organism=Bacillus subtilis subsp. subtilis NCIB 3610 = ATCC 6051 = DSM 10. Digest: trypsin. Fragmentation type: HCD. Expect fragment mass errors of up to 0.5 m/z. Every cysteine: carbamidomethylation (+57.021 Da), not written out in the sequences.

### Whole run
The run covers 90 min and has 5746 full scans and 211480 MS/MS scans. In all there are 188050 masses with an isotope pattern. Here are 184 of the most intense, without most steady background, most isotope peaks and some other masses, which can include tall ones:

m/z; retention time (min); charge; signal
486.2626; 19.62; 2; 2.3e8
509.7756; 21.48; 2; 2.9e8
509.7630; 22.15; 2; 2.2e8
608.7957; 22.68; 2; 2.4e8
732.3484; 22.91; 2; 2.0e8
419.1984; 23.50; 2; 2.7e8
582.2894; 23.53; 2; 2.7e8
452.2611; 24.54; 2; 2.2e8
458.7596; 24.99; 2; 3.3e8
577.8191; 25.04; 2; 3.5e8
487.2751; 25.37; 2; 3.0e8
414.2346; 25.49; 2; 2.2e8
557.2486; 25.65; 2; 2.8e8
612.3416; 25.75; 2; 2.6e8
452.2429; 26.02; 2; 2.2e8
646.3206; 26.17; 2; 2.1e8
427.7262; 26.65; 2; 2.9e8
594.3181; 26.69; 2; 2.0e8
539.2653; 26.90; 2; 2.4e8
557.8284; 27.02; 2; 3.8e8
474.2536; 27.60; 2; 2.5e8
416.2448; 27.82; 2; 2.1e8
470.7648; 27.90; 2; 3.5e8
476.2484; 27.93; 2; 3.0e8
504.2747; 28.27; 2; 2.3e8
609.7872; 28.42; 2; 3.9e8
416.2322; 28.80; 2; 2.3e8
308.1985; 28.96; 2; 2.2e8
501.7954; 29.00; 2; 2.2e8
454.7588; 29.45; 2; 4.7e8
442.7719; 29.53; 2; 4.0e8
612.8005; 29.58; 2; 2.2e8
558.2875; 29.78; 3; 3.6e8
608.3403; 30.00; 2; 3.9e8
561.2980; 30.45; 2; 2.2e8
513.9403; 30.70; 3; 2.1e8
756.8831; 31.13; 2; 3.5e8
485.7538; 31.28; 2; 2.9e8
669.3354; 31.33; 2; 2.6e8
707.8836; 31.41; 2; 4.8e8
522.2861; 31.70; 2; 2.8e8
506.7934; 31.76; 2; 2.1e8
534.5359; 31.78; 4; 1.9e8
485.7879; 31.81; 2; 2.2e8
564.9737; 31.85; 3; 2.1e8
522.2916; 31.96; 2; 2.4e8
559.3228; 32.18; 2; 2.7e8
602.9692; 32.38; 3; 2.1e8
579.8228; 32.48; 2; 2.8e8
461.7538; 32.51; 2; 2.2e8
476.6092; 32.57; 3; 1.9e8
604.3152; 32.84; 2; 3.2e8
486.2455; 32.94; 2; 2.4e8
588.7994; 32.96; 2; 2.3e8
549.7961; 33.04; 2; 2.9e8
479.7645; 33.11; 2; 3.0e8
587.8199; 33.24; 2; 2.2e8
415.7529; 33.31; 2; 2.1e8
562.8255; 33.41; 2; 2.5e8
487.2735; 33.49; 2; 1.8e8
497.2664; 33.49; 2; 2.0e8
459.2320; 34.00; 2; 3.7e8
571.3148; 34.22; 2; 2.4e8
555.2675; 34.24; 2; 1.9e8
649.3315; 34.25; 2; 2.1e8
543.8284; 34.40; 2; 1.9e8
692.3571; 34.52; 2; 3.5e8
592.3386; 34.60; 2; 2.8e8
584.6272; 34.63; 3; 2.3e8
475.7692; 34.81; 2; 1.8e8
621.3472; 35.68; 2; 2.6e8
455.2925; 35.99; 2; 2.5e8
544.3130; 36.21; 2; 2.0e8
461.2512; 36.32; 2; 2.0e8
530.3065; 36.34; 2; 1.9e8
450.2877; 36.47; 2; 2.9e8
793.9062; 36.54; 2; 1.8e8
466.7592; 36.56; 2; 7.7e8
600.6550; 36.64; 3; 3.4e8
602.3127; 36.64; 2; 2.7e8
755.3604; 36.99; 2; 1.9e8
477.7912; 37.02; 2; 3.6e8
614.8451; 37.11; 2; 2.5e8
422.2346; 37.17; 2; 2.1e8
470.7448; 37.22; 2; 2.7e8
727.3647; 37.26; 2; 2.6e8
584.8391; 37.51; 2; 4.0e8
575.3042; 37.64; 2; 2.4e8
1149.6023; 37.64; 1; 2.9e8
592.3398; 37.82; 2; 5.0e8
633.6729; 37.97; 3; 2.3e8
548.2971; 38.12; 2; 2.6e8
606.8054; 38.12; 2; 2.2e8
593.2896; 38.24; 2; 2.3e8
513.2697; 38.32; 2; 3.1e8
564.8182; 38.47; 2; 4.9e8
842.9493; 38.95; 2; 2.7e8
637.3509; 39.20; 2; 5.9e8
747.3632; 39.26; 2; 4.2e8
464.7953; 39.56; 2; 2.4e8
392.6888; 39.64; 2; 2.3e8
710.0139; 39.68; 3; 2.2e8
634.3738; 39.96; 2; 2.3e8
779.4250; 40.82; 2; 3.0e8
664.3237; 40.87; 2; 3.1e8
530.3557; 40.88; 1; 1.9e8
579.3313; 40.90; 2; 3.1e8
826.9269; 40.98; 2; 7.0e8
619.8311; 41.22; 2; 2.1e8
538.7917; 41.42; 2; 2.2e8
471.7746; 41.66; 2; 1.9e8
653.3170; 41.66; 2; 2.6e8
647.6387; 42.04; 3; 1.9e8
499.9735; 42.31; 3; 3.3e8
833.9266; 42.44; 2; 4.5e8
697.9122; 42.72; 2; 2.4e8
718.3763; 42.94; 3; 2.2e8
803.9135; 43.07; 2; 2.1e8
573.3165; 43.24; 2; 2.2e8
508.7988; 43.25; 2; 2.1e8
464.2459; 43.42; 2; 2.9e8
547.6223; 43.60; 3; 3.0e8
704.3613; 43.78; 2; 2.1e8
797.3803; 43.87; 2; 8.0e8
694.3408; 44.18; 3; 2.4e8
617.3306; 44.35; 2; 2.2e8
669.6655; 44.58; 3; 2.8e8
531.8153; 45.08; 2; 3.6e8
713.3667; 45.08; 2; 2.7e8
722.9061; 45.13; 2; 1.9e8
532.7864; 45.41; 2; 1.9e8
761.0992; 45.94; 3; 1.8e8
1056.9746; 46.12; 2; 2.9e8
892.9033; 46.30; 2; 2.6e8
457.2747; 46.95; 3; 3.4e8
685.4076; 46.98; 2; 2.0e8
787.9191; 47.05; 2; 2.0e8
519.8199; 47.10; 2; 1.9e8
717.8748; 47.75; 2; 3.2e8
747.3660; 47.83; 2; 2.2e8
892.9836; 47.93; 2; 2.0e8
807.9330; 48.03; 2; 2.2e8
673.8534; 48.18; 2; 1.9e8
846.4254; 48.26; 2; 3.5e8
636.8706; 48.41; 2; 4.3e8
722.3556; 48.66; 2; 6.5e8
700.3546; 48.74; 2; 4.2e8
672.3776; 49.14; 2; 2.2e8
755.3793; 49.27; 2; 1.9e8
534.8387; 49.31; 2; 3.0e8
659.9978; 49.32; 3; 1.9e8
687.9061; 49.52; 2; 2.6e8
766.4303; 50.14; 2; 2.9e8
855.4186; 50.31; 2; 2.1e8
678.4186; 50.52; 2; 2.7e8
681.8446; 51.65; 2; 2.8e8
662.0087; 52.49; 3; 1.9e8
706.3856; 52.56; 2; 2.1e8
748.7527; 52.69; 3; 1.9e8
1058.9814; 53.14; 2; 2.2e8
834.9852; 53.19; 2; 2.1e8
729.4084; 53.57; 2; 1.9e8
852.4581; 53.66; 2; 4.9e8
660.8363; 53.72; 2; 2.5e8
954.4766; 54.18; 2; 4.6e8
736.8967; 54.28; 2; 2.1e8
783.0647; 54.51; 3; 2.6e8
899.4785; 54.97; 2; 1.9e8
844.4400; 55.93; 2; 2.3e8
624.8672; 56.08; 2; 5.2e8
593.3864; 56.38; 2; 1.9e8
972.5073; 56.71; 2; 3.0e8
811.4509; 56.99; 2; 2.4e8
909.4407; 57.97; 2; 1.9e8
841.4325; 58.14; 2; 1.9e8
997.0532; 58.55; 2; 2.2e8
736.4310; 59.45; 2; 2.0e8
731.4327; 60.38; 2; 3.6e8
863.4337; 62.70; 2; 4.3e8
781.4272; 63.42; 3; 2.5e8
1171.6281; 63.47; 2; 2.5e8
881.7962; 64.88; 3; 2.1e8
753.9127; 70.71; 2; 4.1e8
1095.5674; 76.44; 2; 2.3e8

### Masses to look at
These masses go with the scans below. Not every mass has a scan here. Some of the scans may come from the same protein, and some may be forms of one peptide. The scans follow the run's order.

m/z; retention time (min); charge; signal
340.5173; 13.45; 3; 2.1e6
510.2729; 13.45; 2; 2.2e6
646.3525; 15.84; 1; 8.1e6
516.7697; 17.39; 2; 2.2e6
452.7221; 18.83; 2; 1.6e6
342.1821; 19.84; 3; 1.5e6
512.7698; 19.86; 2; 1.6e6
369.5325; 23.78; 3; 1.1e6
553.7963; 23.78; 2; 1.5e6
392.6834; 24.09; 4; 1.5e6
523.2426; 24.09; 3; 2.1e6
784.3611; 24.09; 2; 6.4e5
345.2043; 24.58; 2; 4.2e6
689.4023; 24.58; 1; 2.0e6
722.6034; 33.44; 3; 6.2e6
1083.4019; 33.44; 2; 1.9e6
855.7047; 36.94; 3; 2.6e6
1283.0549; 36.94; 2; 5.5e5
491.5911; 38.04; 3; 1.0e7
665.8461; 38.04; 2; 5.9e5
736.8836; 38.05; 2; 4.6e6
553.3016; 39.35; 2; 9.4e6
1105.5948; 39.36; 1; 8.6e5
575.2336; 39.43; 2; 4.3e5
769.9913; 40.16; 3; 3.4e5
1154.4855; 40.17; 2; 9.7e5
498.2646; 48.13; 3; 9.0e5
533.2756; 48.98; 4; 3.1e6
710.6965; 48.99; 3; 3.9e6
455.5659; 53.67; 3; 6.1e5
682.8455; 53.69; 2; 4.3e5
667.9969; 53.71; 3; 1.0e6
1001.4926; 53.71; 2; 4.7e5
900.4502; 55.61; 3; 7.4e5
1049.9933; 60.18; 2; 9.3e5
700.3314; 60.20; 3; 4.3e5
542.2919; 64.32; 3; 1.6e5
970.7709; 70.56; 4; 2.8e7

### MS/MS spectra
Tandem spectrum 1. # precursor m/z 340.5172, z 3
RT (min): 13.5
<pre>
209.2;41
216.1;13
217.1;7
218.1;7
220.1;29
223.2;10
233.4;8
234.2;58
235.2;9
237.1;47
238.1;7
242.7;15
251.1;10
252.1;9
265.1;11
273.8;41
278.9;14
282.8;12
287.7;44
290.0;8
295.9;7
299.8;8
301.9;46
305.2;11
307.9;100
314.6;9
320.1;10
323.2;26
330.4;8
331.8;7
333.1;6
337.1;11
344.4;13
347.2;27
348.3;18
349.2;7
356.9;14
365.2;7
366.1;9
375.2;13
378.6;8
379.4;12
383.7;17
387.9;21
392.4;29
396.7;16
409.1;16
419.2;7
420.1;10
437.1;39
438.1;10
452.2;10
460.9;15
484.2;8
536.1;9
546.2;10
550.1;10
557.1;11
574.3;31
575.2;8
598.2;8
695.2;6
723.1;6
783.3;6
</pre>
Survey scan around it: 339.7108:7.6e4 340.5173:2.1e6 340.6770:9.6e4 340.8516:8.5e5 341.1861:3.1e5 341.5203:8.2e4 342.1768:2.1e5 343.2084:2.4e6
First choice: VHANNHISK
Confidence in the match: almost certain
Not ruled out: none found
Peak assignments:
mz,ion
234.2,y(2)
347.2,y(3)
484.2,y(4)
242.7,y(4)²⁺
598.2,y(5)
299.8,y(5)²⁺
356.9,y(6)²⁺
783.3,y(7)
392.4,y(7)²⁺
460.9,y(8)²⁺
237.1,b(2)
536.1,b(5)
337.1,b(6)²⁺
437.1,b(8)²⁺
216.1,y(2)-H2O
209.2,a(2)
307.9,y(8)³⁺ or b(3)

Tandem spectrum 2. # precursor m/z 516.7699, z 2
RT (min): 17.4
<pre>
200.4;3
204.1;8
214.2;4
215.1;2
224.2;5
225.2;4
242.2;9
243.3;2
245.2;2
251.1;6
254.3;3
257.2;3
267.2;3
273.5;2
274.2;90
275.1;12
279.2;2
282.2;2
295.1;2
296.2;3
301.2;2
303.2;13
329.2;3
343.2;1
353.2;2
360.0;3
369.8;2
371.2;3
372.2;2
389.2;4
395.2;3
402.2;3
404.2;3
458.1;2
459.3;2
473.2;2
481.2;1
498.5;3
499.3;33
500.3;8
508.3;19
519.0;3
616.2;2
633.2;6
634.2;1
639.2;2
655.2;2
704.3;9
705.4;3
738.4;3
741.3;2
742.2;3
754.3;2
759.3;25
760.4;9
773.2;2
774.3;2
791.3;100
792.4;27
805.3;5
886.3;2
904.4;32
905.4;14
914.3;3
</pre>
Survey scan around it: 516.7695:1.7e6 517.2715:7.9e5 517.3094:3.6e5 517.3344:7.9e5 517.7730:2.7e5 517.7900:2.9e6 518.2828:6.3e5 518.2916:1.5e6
First choice: KISADEDVR
Confidence in the match: almost certain
Not ruled out: none found
Peak assignments:
mz,ion
274.2,y(2)
389.2,y(3)
633.2,y(5)
704.3,y(6)
791.3,y(7)
904.4,y(8)
242.2,b(2)
329.2,b(3)
759.3,b(7)
257.2,y(2)-NH3
224.2,b(2)-H2O
742.2,b(7)-NH3
214.2,a(2)
634.2,y(5) 13C
705.4,y(6) 13C
760.4,b(7) 13C
792.4,y(7) 13C
905.4,y(8) 13C

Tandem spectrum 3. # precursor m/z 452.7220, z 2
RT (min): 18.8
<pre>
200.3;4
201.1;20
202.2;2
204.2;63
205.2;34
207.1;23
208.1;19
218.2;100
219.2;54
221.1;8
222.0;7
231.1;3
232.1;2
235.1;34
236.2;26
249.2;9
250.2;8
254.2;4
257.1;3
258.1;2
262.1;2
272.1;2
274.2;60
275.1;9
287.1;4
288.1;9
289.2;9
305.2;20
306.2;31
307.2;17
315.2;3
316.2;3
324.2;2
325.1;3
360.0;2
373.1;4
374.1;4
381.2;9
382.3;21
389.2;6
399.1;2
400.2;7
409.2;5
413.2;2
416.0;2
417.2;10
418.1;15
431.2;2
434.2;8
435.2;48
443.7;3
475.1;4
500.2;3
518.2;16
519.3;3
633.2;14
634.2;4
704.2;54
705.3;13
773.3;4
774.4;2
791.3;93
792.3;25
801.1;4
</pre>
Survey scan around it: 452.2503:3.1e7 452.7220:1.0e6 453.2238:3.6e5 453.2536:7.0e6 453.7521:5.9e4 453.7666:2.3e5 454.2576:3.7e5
Relative to scan 2, the neutral mass is about 128.10 Da lighter. The peaks in common include that scan's y(2), y(3), y(5), y(6) and y(7). Moved by the same mass: scan 2's b(3) to 201.1 (b(2) here).
First choice: ISADEDVR
Confidence in the match: almost certain
Not ruled out: none found
Peak assignments:
mz,ion
274.2,y(2)
389.2,y(3)
518.2,y(4)
633.2,y(5)
704.2,y(6)
791.3,y(7)
201.1,b(2)
272.1,b(3)
257.1,y(2)-NH3
500.2,y(4)-H2O
773.3,y(7)-H2O
254.2,b(3)-H2O
519.3,y(4) 13C
634.2,y(5) 13C
705.3,y(6) 13C
792.3,y(7) 13C

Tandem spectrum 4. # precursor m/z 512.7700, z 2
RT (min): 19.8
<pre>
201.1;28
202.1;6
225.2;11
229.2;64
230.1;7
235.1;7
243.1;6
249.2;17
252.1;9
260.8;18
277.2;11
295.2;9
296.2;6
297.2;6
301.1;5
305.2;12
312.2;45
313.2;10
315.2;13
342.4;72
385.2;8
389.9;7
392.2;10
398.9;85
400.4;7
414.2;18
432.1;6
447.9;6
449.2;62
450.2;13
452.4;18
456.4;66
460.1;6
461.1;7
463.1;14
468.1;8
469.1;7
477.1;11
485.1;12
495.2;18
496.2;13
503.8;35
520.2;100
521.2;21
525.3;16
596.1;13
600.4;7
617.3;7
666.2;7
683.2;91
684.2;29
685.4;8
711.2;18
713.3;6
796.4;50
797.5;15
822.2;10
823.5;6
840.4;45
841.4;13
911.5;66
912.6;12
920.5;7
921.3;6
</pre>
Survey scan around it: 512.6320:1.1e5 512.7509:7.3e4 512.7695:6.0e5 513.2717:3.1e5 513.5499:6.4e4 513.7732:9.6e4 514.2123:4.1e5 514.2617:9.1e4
First choice: IDLYAHHR
Confidence in the match: almost certain
Not ruled out: none found
Peak assignments:
mz,ion
312.2,y(2)
449.2,y(3)
520.2,y(4)
260.8,y(4)²⁺
683.2,y(5)
796.4,y(6)
398.9,y(6)²⁺
911.5,y(7)
456.4,y(7)²⁺
229.2,b(2)
713.3,b(6)
295.2,y(2)-NH3
432.1,y(3)-NH3
666.2,y(5)-NH3
201.1,a(2)
342.4,y(5)²⁺ or b(3)
503.8,parent-H2O²⁺
450.2,y(3) 13C
521.2,y(4) 13C
684.2,y(5) 13C
797.5,y(6) 13C
912.6,y(7) 13C

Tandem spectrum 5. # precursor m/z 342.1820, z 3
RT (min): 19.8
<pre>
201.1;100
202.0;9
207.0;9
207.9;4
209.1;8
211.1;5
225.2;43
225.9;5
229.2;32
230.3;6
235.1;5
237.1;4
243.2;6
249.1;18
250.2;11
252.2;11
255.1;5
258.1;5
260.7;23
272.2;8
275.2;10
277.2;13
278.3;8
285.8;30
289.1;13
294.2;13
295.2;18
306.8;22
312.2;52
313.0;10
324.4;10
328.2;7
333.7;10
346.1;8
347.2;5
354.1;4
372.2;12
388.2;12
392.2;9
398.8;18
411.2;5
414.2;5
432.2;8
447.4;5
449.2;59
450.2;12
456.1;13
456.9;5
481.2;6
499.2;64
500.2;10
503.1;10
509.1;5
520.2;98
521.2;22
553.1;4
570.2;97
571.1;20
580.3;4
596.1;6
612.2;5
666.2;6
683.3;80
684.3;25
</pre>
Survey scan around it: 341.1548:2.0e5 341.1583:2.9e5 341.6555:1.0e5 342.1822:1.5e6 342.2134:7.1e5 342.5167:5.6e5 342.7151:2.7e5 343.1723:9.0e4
Same neutral mass as scan 4, in a different charge state and at about the same time. Recurring here: that scan's b(2), y(2), y(3), y(4), y(4)²⁺, y(5), y(6)²⁺ and y(7)²⁺.
First choice: IDLYAHHR
Confidence in the match: almost certain
Not ruled out: none found
Peak assignments:
mz,ion
312.2,y(2)
449.2,y(3)
225.2,y(3)²⁺
520.2,y(4)
260.7,y(4)²⁺
683.3,y(5)
398.8,y(6)²⁺
456.1,y(7)²⁺
229.2,b(2)
294.2,y(2)-H2O
295.2,y(2)-NH3
432.2,y(3)-NH3
211.1,b(2)-H2O
201.1,a(2)
450.2,y(3) 13C
521.2,y(4) 13C
684.3,y(5) 13C

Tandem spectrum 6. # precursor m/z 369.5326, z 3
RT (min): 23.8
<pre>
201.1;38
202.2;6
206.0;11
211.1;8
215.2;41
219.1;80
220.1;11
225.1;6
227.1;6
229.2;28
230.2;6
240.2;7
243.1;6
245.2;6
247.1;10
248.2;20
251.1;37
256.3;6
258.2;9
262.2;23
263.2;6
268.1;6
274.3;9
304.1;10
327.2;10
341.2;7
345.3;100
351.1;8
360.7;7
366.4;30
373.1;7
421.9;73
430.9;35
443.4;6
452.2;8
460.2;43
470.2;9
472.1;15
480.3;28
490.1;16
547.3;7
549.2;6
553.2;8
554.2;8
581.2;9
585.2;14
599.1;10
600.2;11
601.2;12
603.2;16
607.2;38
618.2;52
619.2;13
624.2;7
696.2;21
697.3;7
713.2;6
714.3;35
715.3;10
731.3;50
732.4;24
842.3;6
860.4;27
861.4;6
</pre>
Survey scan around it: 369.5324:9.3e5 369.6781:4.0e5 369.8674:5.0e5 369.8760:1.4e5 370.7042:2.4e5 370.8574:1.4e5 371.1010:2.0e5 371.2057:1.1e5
First choice: FVELAREDK
Confidence in the match: almost certain
Not ruled out: none found
Peak assignments:
mz,ion
262.2,y(2)
547.3,y(4)
274.3,y(4)²⁺
618.2,y(5)
731.3,y(6)
366.4,y(6)²⁺
860.4,y(7)
430.9,y(7)²⁺
480.3,y(8)²⁺
247.1,b(2)
373.1,y(3)-H2O
229.2,b(2)-H2O
219.1,a(2)
619.2,y(5) 13C
732.4,y(6) 13C
861.4,y(7) 13C

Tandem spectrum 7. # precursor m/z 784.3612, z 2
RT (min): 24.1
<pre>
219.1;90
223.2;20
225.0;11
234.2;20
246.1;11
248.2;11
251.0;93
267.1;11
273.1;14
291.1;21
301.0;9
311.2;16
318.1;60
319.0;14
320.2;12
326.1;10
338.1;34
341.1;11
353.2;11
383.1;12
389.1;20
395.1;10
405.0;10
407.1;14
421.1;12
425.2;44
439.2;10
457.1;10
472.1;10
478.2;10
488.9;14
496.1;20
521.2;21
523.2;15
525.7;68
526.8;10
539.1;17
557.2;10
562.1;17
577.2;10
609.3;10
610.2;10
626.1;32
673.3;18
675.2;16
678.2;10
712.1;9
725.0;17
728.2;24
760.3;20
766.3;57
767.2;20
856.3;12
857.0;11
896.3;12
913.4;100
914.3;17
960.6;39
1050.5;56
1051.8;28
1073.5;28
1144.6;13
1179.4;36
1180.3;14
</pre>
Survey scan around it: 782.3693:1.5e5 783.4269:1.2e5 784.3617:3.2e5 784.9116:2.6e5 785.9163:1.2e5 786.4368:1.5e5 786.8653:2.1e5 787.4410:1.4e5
First choice: AFVAEHGMYHSYR
Confidence in the match: almost certain
Not ruled out: none found
Peak assignments:
mz,ion
338.1,y(2)
425.2,y(3)
562.1,y(4)
856.3,y(6)
913.4,y(7)
457.1,y(7)²⁺
1050.5,y(8)
525.7,y(8)²⁺
1179.4,y(9)
626.1,y(10)²⁺
219.1,b(2)
318.1,b(3)
389.1,b(4)
914.3,y(7) 13C
1180.3,y(9) 13C

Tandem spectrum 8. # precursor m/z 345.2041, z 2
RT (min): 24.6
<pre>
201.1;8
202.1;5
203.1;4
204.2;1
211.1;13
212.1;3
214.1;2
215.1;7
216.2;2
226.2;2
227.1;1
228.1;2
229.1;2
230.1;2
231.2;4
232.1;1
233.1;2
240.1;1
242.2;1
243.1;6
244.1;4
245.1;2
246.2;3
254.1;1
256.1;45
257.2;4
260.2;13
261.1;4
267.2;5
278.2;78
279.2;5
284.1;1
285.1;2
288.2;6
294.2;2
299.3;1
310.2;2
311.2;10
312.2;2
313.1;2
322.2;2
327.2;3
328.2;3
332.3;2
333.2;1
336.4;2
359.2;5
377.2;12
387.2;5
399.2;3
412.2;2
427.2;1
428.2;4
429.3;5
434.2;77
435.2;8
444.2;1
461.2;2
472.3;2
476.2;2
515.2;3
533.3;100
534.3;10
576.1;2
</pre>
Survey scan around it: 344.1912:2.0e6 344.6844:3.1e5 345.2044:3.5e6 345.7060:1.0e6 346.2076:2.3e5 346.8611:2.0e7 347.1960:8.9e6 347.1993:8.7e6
First choice: GVVGVMK
Confidence in the match: almost certain
Not ruled out: none found
Peak assignments:
mz,ion
278.2,y(2)
377.2,y(3)
434.2,y(4)
533.3,y(5)
256.1,b(3)
313.1,b(4)
260.2,y(2)-H2O
359.2,y(3)-H2O
435.2,y(4) 13C
534.3,y(5) 13C

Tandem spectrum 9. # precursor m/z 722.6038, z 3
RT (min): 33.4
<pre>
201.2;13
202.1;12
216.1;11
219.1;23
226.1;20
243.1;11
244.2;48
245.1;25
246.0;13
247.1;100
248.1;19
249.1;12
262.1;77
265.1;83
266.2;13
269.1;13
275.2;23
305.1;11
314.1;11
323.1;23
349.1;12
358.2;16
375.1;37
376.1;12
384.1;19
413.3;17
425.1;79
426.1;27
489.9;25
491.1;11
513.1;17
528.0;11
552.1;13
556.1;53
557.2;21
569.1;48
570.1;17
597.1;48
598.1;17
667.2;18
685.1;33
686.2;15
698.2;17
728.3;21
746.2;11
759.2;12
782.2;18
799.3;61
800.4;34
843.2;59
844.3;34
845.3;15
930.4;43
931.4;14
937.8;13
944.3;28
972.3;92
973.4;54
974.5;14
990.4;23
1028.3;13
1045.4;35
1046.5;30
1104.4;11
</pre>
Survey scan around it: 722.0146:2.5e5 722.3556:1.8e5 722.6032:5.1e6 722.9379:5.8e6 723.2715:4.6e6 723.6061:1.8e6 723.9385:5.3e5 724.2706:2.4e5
First choice: EYGQHMDEMDMNEMYDK
Confidence in the match: almost certain
Not ruled out: none found
Peak assignments:
mz,ion
262.1,y(2)
425.1,y(3)
556.1,y(4)
685.1,y(5)
799.3,y(6)
930.4,y(7)
1045.4,y(8)
937.8,y(15)²⁺
746.2,b(6)
990.4,b(8)
667.2,y(5)-H2O
1028.3,y(8)-NH3
275.2,b(2)-H2O
728.3,b(6)-H2O
265.1,a(2)
426.1,y(3) 13C
557.2,y(4) 13C
686.2,y(5) 13C
800.4,y(6) 13C
931.4,y(7) 13C

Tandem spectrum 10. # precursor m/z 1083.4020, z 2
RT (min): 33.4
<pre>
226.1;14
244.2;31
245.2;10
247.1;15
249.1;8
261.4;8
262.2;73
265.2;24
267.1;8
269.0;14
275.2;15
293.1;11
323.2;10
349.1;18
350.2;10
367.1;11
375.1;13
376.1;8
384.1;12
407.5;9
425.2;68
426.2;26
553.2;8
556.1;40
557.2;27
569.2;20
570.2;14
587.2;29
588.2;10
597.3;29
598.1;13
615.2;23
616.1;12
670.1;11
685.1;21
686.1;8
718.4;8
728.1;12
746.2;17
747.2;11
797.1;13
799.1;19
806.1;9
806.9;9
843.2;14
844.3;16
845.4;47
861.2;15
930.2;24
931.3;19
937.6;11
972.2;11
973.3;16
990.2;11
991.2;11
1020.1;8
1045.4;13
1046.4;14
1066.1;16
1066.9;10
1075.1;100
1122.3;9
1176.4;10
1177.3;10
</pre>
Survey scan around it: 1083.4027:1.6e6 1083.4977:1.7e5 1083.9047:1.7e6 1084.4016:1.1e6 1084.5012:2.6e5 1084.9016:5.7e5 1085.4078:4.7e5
The same neutral mass as scan 9, at another charge and at about the same time. The peaks in common include that scan's b(8), y(2), y(3), y(4), y(5), y(6), y(7) and y(8).
First choice: EYGQHMDEMDMNEMYDK
Confidence in the match: almost certain
Not ruled out: none found
Peak assignments:
mz,ion
262.2,y(2)
425.2,y(3)
556.1,y(4)
685.1,y(5)
799.1,y(6)
930.2,y(7)
1045.4,y(8)
1176.4,y(9)
293.1,b(2)
615.2,b(5)
746.2,b(6)
861.2,b(7)
990.2,b(8)
728.1,b(6)-H2O
843.2,b(7)-H2O
844.3,b(7)-NH3
972.2,b(8)-H2O
973.3,b(8)-NH3
587.2,a(5)
718.4,a(6)
426.2,y(3) 13C
616.1,b(5) 13C
686.1,y(5) 13C

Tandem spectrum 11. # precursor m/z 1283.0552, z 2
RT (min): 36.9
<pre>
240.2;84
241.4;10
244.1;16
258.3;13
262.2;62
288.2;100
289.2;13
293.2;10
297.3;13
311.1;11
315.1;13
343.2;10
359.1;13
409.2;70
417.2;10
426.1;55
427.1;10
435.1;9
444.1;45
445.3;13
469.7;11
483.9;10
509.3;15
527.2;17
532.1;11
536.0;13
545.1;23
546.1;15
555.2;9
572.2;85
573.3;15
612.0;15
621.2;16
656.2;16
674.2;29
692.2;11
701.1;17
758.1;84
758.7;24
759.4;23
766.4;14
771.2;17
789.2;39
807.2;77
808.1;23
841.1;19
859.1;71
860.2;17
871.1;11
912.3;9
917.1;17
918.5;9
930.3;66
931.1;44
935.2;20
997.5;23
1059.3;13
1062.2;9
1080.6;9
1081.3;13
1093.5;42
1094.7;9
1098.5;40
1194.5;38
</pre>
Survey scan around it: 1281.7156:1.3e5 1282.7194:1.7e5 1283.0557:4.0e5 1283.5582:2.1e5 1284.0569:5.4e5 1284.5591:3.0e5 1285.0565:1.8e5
First choice: EKGETFDQYEGSTYATGEYFDK
Confidence in the match: almost certain
Not ruled out: none found
Peak assignments:
mz,ion
262.2,y(2)
409.2,y(3)
572.2,y(4)
701.1,y(5)
758.1,y(6)
859.1,y(7)
930.3,y(8)
1093.5,y(9)
1194.5,y(10)
258.3,b(2)
315.1,b(3)
444.1,b(4)
545.1,b(5)
692.2,b(6)
807.2,b(7)
935.2,b(8)
1098.5,b(9)
244.1,y(2)-H2O
555.2,y(4)-NH3
912.3,y(8)-H2O
240.2,b(2)-H2O
426.1,b(4)-H2O
527.2,b(5)-H2O
674.2,b(6)-H2O
789.2,b(7)-H2O
1081.3,b(9)-NH3
445.3,b(4) 13C
573.3,y(4) 13C
808.1,b(7) 13C
860.2,y(7) 13C
931.1,y(8) 13C
1094.7,y(9) 13C

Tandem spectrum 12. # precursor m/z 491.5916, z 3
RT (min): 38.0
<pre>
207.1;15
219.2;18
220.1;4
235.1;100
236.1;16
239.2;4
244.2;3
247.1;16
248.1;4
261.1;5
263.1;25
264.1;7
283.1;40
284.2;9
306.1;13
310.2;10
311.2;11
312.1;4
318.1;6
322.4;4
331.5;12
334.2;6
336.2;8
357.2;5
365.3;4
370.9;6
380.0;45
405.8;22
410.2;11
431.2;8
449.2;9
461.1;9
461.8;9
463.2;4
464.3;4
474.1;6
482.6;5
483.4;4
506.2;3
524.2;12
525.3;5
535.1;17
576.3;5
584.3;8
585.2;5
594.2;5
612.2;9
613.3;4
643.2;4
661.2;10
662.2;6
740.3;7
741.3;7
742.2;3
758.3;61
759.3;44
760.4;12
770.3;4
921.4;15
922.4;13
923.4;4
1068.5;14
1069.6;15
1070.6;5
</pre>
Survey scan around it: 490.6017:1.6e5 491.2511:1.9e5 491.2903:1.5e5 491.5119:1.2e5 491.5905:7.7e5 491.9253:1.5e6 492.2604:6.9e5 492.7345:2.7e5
First choice: AAYVFYPHTIYK
Confidence in the match: almost certain
Not ruled out: none found
Peak assignments:
mz,ion
310.2,y(2)
524.2,y(4)
661.2,y(5)
331.5,y(5)²⁺
758.3,y(6)
380.0,y(6)²⁺
921.4,y(7)
461.1,y(7)²⁺
1068.5,y(8)
584.3,y(9)²⁺
306.1,b(3)
506.2,y(4)-H2O
643.2,y(5)-H2O
740.3,y(6)-H2O
525.3,y(4) 13C

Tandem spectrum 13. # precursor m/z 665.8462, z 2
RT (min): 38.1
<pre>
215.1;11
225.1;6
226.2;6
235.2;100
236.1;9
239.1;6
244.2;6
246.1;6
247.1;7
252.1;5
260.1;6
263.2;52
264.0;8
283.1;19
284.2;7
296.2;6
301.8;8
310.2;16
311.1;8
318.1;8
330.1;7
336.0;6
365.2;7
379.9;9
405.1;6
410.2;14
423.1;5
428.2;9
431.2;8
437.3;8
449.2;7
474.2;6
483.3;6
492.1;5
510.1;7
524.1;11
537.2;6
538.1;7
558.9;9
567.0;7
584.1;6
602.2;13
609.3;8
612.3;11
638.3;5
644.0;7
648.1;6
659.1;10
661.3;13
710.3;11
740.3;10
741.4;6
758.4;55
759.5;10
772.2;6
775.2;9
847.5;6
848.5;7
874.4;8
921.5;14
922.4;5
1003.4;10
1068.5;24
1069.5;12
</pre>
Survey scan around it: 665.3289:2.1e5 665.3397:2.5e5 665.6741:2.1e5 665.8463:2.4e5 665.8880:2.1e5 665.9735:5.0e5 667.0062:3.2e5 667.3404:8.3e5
Compared with scan 12, the neutral mass is about 142.08 Da lighter. The two peak together, so the shorter may have broken off the longer in the ion source. The peaks in common include scan 12's y(2), y(5), y(6), y(6)²⁺, y(7) and y(8).
First choice: YVFYPHTIYK
Confidence in the match: almost certain
Not ruled out: none found
Peak assignments:
mz,ion
310.2,y(2)
423.1,y(3)
661.3,y(5)
758.4,y(6)
379.9,y(6)²⁺
921.5,y(7)
1068.5,y(8)
263.2,b(2)
410.2,b(3)
1003.4,b(8)-H2O
235.2,a(2)
759.5,y(6) 13C
922.4,y(7) 13C
1069.5,y(8) 13C

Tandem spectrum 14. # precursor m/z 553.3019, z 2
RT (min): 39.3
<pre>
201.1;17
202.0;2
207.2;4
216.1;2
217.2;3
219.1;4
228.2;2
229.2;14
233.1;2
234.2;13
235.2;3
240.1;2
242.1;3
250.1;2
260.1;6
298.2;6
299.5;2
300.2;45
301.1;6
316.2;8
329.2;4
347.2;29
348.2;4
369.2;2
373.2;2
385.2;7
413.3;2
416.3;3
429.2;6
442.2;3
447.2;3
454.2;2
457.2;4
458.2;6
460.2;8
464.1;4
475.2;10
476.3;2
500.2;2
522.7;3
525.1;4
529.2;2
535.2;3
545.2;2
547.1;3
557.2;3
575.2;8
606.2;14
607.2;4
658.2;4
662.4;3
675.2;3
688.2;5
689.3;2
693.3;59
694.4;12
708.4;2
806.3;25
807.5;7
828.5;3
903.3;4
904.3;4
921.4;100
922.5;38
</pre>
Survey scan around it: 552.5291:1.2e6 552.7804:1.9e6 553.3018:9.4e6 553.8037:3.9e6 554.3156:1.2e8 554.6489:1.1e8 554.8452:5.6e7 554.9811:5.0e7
First choice: AIDISMQLSK
Confidence in the match: almost certain
Not ruled out: none found
Peak assignments:
mz,ion
234.2,y(2)
347.2,y(3)
475.2,y(4)
606.2,y(5)
693.3,y(6)
806.3,y(7)
921.4,y(8)
300.2,b(3)
413.3,b(4)
500.2,b(5)
216.1,y(2)-H2O
329.2,y(3)-H2O
458.2,y(4)-NH3
385.2,a(4)
476.3,y(4) 13C
607.2,y(5) 13C
694.4,y(6) 13C
807.5,y(7) 13C
922.5,y(8) 13C

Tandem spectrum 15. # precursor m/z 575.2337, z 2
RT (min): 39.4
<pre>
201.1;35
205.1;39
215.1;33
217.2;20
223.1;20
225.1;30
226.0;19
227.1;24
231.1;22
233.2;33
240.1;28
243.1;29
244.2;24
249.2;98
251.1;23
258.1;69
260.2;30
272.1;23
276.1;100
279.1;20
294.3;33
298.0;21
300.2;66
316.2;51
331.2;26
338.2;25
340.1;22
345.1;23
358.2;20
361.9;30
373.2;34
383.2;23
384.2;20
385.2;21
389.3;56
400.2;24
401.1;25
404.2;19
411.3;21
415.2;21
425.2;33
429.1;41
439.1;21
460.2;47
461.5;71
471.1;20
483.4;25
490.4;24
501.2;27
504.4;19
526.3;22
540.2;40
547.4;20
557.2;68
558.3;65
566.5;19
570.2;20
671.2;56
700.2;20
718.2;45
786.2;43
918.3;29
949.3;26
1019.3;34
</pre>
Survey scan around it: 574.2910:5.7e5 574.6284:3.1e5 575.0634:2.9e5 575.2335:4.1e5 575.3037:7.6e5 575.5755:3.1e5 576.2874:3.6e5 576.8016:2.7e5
First choice: EAYDMDMFK
Confidence in the match: highly likely
Not ruled out: none found
Peak assignments:
mz,ion
294.3,y(2)
425.2,y(3)
540.2,y(4)
671.2,y(5)
786.2,y(6)
949.3,y(7)
201.1,b(2)
276.1,y(2)-H2O
566.5,parent-H2O²⁺

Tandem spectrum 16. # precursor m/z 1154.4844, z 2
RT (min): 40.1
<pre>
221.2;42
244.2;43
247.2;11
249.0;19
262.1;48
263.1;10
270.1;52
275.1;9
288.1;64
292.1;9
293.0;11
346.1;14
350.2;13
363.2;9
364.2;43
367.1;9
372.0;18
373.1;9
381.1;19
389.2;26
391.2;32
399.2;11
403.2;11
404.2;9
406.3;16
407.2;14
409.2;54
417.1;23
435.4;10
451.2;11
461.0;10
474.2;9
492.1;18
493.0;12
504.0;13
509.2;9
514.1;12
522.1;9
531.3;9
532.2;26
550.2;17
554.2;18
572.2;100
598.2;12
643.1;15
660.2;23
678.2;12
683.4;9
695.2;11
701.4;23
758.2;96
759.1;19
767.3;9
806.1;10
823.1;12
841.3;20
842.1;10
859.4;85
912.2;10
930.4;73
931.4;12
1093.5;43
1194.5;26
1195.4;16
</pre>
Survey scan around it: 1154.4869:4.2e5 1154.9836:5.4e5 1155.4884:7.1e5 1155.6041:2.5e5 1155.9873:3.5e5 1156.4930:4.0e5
Against scan 11, this peptide measures about 257.14 Da lighter. Shared peaks include scan 11's y(3), y(4), y(5), y(6), y(7), y(8), y(9) and y(10). Shifted by that mass: scan 11's b(5) to 288.1 (b(3) here), b(7) to 550.2 (b(5) here), b(8) to 678.2 (b(6) here), b(9) to 841.3 (b(7) here).
First choice: GETFDQYEGSTYATGEYFDK
Confidence in the match: almost certain
Not ruled out: none found
Peak assignments:
mz,ion
262.1,y(2)
409.2,y(3)
572.2,y(4)
701.4,y(5)
758.2,y(6)
859.4,y(7)
930.4,y(8)
1093.5,y(9)
1194.5,y(10)
288.1,b(3)
550.2,b(5)
678.2,b(6)
841.3,b(7)
244.2,y(2)-H2O
391.2,y(3)-H2O
683.4,y(5)-H2O
270.1,b(3)-H2O
417.1,b(4)-H2O
532.2,b(5)-H2O
660.2,b(6)-H2O
522.1,a(5)
759.1,y(6) 13C
931.4,y(8) 13C
1195.4,y(10) 13C

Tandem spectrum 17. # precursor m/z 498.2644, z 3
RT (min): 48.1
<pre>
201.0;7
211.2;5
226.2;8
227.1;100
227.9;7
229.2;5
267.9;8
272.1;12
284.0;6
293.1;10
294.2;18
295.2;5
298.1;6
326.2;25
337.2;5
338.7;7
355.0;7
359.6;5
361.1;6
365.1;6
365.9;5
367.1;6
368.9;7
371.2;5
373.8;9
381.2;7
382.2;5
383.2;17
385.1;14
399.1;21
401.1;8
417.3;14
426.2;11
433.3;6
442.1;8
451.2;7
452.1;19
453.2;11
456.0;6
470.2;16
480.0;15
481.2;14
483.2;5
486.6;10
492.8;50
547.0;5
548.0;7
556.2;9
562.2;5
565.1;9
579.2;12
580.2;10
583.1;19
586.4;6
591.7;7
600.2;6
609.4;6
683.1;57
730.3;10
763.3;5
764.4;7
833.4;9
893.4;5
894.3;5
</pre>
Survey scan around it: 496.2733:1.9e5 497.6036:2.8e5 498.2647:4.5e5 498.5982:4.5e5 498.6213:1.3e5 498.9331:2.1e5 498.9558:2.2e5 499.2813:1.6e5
First choice: KFRFPSFMSAFK
Confidence in the match: almost certain
Not ruled out: none found
Peak assignments:
mz,ion
294.2,y(2)
365.1,y(3)
452.1,y(4)
227.1,y(4)²⁺
583.1,y(5)
730.3,y(6)
609.4,y(10)²⁺
683.1,y(11)²⁺
579.2,b(4)
763.3,b(6)
893.4,b(7)-NH3
556.2,b(9)-NH3²⁺ or b(9)-H2O²⁺

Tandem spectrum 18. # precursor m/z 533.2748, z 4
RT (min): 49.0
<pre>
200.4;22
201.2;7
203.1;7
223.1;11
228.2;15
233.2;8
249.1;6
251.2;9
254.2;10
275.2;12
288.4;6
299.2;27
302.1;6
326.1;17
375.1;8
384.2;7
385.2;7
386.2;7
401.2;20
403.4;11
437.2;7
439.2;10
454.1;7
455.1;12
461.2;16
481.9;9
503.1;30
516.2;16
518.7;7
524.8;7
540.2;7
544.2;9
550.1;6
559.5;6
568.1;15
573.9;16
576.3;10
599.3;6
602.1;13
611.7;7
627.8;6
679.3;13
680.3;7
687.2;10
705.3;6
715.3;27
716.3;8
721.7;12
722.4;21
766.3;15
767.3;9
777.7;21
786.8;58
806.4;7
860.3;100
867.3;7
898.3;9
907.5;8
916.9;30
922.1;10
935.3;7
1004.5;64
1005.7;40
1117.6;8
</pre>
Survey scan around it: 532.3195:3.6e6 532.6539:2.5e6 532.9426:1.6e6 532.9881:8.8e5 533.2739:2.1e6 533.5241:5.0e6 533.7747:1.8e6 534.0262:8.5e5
First choice: IANLFEGMHIPTTEDWKK
Confidence in the match: almost certain
Not ruled out: none found
Peak assignments:
mz,ion
275.2,y(2)
461.2,y(3)
576.3,y(4)
705.3,y(5)
806.4,y(6)
907.5,y(7)
454.1,y(7)²⁺
1004.5,y(8)
1117.6,y(9)
627.8,y(10)²⁺
721.7,y(12)²⁺
481.9,y(12)³⁺
786.8,y(13)²⁺
524.8,y(13)³⁺
860.3,y(14)²⁺
573.9,y(14)³⁺
916.9,y(15)²⁺
299.2,b(3)
1005.7,y(8) 13C

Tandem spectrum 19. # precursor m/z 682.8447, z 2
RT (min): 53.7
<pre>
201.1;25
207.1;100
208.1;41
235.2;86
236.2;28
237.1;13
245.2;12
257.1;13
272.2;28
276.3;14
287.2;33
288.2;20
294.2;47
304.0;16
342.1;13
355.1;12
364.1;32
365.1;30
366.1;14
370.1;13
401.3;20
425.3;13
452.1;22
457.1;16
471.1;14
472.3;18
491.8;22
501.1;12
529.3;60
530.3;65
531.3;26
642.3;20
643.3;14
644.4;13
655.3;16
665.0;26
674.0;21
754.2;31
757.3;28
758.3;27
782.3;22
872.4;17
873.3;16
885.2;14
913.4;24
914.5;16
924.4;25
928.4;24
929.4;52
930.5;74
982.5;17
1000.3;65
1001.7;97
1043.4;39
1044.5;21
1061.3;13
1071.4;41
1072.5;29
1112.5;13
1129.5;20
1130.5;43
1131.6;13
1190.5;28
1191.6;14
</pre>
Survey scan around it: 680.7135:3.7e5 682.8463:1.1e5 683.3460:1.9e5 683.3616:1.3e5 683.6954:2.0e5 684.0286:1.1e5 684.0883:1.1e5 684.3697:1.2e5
First choice: FRFPSFMSAFK
Confidence in the match: almost certain
Not ruled out: none found
Peak assignments:
mz,ion
294.2,y(2)
452.1,y(4)
1061.3,y(9)
304.0,b(2)
782.3,b(6)
913.4,b(7)
1000.3,b(8)
1071.4,b(9)
287.2,b(2)-NH3
530.3,b(4)-H2O
982.5,b(8)-H2O
276.3,a(2) or y(2)-H2O
674.0,parent-H2O²⁺
1072.5,b(9) 13C

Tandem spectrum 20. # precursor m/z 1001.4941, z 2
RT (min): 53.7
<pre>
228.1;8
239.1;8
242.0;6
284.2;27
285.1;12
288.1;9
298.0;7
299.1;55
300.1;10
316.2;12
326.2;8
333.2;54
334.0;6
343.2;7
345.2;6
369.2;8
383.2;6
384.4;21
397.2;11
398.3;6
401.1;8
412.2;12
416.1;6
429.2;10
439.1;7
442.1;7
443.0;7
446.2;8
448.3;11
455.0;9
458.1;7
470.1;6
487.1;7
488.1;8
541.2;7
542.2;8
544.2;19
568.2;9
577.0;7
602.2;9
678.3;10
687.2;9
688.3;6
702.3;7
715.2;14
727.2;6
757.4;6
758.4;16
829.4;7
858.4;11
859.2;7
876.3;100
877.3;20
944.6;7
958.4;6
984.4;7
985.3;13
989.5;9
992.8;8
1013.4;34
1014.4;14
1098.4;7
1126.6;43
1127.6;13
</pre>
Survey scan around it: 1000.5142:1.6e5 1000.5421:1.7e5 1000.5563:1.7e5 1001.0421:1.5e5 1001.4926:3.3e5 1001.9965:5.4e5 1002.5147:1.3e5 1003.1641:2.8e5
Relative to scan 18, the neutral mass is about 128.10 Da lighter. The peaks in common include scan 18's b(3). Shifted by that mass: that scan's y(3) to 333.2 (y(2) here), y(4) to 448.3 (y(3) here), y(6) to 678.3 (y(5) here), y(8) to 876.3 (y(7) here), y(9) to 989.5 (y(8) here).
First choice: IANLFEGMHIPTTEDWK
Confidence in the match: almost certain
Not ruled out: none found
Peak assignments:
mz,ion
333.2,y(2)
448.3,y(3)
678.3,y(5)
876.3,y(7)
989.5,y(8)
1126.6,y(9)
299.1,b(3)
412.2,b(4)
1013.4,b(9)
316.2,y(2)-NH3
542.2,b(5)-NH3
858.4,b(8)-H2O or y(7)-H2O
877.3,y(7) 13C
1014.4,b(9) 13C
1127.6,y(9) 13C

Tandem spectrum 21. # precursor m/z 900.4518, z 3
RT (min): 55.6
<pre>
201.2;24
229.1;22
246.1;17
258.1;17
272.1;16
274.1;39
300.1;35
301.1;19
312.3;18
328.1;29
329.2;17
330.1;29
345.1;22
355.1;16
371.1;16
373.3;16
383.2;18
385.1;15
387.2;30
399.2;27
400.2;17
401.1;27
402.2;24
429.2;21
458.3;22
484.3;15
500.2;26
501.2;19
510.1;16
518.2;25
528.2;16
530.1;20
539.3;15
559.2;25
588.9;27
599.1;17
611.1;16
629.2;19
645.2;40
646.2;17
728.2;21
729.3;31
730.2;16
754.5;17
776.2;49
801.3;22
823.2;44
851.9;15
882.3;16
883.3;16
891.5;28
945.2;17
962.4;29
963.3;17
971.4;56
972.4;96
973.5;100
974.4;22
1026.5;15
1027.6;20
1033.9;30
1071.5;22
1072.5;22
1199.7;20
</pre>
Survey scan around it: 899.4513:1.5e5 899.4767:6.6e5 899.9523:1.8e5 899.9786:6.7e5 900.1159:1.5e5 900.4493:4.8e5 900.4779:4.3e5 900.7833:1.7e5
First choice: LCIAPTGSISYVQSSTASVMPIMER isolated at M+1
Confidence in the match: highly likely
Not ruled out: none found
Peak assignments:
mz,ion
645.2,y(5)
776.2,y(6)
962.4,y(8)
1072.5,y(20)²⁺
274.1,b(2)
387.2,b(3)
458.3,b(4)
1027.6,b(20)²⁺
246.1,a(2)
646.2,y(5) 13C
963.3,y(8) 13C

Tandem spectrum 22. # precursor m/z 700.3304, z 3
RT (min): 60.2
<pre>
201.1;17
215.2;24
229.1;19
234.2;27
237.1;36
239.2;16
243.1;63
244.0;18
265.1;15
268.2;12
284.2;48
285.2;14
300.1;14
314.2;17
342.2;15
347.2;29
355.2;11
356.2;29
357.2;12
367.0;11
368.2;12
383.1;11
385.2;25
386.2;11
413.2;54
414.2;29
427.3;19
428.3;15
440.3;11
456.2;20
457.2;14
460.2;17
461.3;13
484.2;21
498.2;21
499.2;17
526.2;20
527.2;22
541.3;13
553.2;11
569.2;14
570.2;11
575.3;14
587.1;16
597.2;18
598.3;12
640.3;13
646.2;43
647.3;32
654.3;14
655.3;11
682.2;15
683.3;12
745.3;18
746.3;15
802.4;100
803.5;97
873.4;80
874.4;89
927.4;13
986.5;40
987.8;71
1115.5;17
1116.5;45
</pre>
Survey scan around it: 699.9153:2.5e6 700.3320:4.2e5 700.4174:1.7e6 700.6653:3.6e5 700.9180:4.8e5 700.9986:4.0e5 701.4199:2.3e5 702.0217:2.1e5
First choice: TYYPMPGLASNNWFFYK
Confidence in the match: highly likely
Not ruled out: none found
Peak assignments:
mz,ion
553.2,y(8)²⁺
265.1,b(2)
541.3,b(10)²⁺
440.3,y(3)-NH3
646.2,b(12)-H2O²⁺
237.1,a(2)

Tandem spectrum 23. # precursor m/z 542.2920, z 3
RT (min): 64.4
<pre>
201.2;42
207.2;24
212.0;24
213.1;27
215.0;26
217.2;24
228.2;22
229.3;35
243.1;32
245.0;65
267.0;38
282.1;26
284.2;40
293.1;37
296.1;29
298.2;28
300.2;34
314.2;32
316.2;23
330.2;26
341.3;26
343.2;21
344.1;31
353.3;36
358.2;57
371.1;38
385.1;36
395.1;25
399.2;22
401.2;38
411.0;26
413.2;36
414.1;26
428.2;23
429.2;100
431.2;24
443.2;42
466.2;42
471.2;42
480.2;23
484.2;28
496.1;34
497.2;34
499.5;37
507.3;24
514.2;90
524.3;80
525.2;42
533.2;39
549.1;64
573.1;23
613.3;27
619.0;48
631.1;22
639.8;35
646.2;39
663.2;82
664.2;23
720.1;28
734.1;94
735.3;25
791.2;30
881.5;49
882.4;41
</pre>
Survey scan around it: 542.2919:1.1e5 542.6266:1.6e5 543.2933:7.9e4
First choice: ISIVALFFANGDTEK
Confidence in the match: almost certain
Not ruled out: none found
Peak assignments:
mz,ion
549.1,y(5)
663.2,y(6)
734.1,y(7)
881.5,y(8)
201.2,b(2)
314.2,b(3)
413.2,b(4)
484.2,b(5)
296.1,b(3)-H2O
395.1,b(4)-H2O
664.2,y(6) 13C
735.3,y(7) 13C

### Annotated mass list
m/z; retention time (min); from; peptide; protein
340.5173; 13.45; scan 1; VHANNHISK; nrdE
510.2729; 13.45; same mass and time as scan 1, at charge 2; VHANNHISK; nrdE
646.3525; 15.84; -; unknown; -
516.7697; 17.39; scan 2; KISADEDVR; nrdE (or a close relative)
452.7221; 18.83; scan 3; ISADEDVR; nrdE (or a close relative)
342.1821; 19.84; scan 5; IDLYAHHR; nrdE (or a close relative)
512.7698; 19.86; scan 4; IDLYAHHR; nrdE (or a close relative)
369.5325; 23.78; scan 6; FVELAREDK; nrdE
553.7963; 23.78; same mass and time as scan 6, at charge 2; FVELAREDK; nrdE
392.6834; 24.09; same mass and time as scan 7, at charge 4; AFVAEHGMYHSYR; nrdE
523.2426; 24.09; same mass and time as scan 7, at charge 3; AFVAEHGMYHSYR; nrdE
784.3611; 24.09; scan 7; AFVAEHGMYHSYR; nrdE
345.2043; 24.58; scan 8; GVVGVMK; nrdE (or a close relative)
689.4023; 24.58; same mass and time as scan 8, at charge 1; GVVGVMK; nrdE (or a close relative)
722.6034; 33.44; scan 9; EYGQHMDEMDMNEMYDK; nrdE
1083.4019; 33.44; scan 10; EYGQHMDEMDMNEMYDK; nrdE
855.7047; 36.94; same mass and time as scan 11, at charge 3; EKGETFDQYEGSTYATGEYFDK; nrdE
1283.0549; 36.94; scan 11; EKGETFDQYEGSTYATGEYFDK; nrdE
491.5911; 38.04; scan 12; AAYVFYPHTIYK; nrdE
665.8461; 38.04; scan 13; YVFYPHTIYK; nrdE
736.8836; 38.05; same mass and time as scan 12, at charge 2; AAYVFYPHTIYK; nrdE
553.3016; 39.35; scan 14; AIDISMQLSK; nrdE (or a close relative)
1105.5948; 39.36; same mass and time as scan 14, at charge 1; AIDISMQLSK; nrdE (or a close relative)
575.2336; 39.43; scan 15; EAYDMDMFK; nrdE (or a close relative)
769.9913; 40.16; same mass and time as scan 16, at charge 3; GETFDQYEGSTYATGEYFDK; nrdE
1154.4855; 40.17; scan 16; GETFDQYEGSTYATGEYFDK; nrdE
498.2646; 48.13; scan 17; KFRFPSFMSAFK; nrdE (or a close relative)
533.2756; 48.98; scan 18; IANLFEGMHIPTTEDWKK; nrdE
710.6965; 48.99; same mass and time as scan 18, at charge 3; IANLFEGMHIPTTEDWKK; nrdE
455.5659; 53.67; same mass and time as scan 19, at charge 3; FRFPSFMSAFK; nrdE (or a close relative)
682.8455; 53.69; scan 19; FRFPSFMSAFK; nrdE (or a close relative)
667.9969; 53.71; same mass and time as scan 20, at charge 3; IANLFEGMHIPTTEDWK; nrdE
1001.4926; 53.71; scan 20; IANLFEGMHIPTTEDWK; nrdE
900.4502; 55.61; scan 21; LCIAPTGSISYVQSSTASVMPIMER isolated at M+1; nrdE
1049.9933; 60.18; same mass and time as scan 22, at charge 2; TYYPMPGLASNNWFFYK; nrdE
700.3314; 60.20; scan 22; TYYPMPGLASNNWFFYK; nrdE
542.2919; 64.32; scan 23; ISIVALFFANGDTEK; nrdE
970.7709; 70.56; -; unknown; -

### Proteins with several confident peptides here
- Scans 1, 2, 3, 4, 5, 6, 7, 8, 9, 10, 11, 12, 13, 14, 15, 16, 17, 18, 19, 20, 21, 22 and 23: 21 peptides of Ribonucleoside-diphosphate reductase subunit alpha (nrdE, P50620). These scans cover residues 88-99, 122-136, 185-194, 222-228, 266-274, 288-325, 367-375, 509-530, 543-560, 563-600, 611-636 and 670-677 of its 700 residues. 8 of the peptides could also come from a close relative.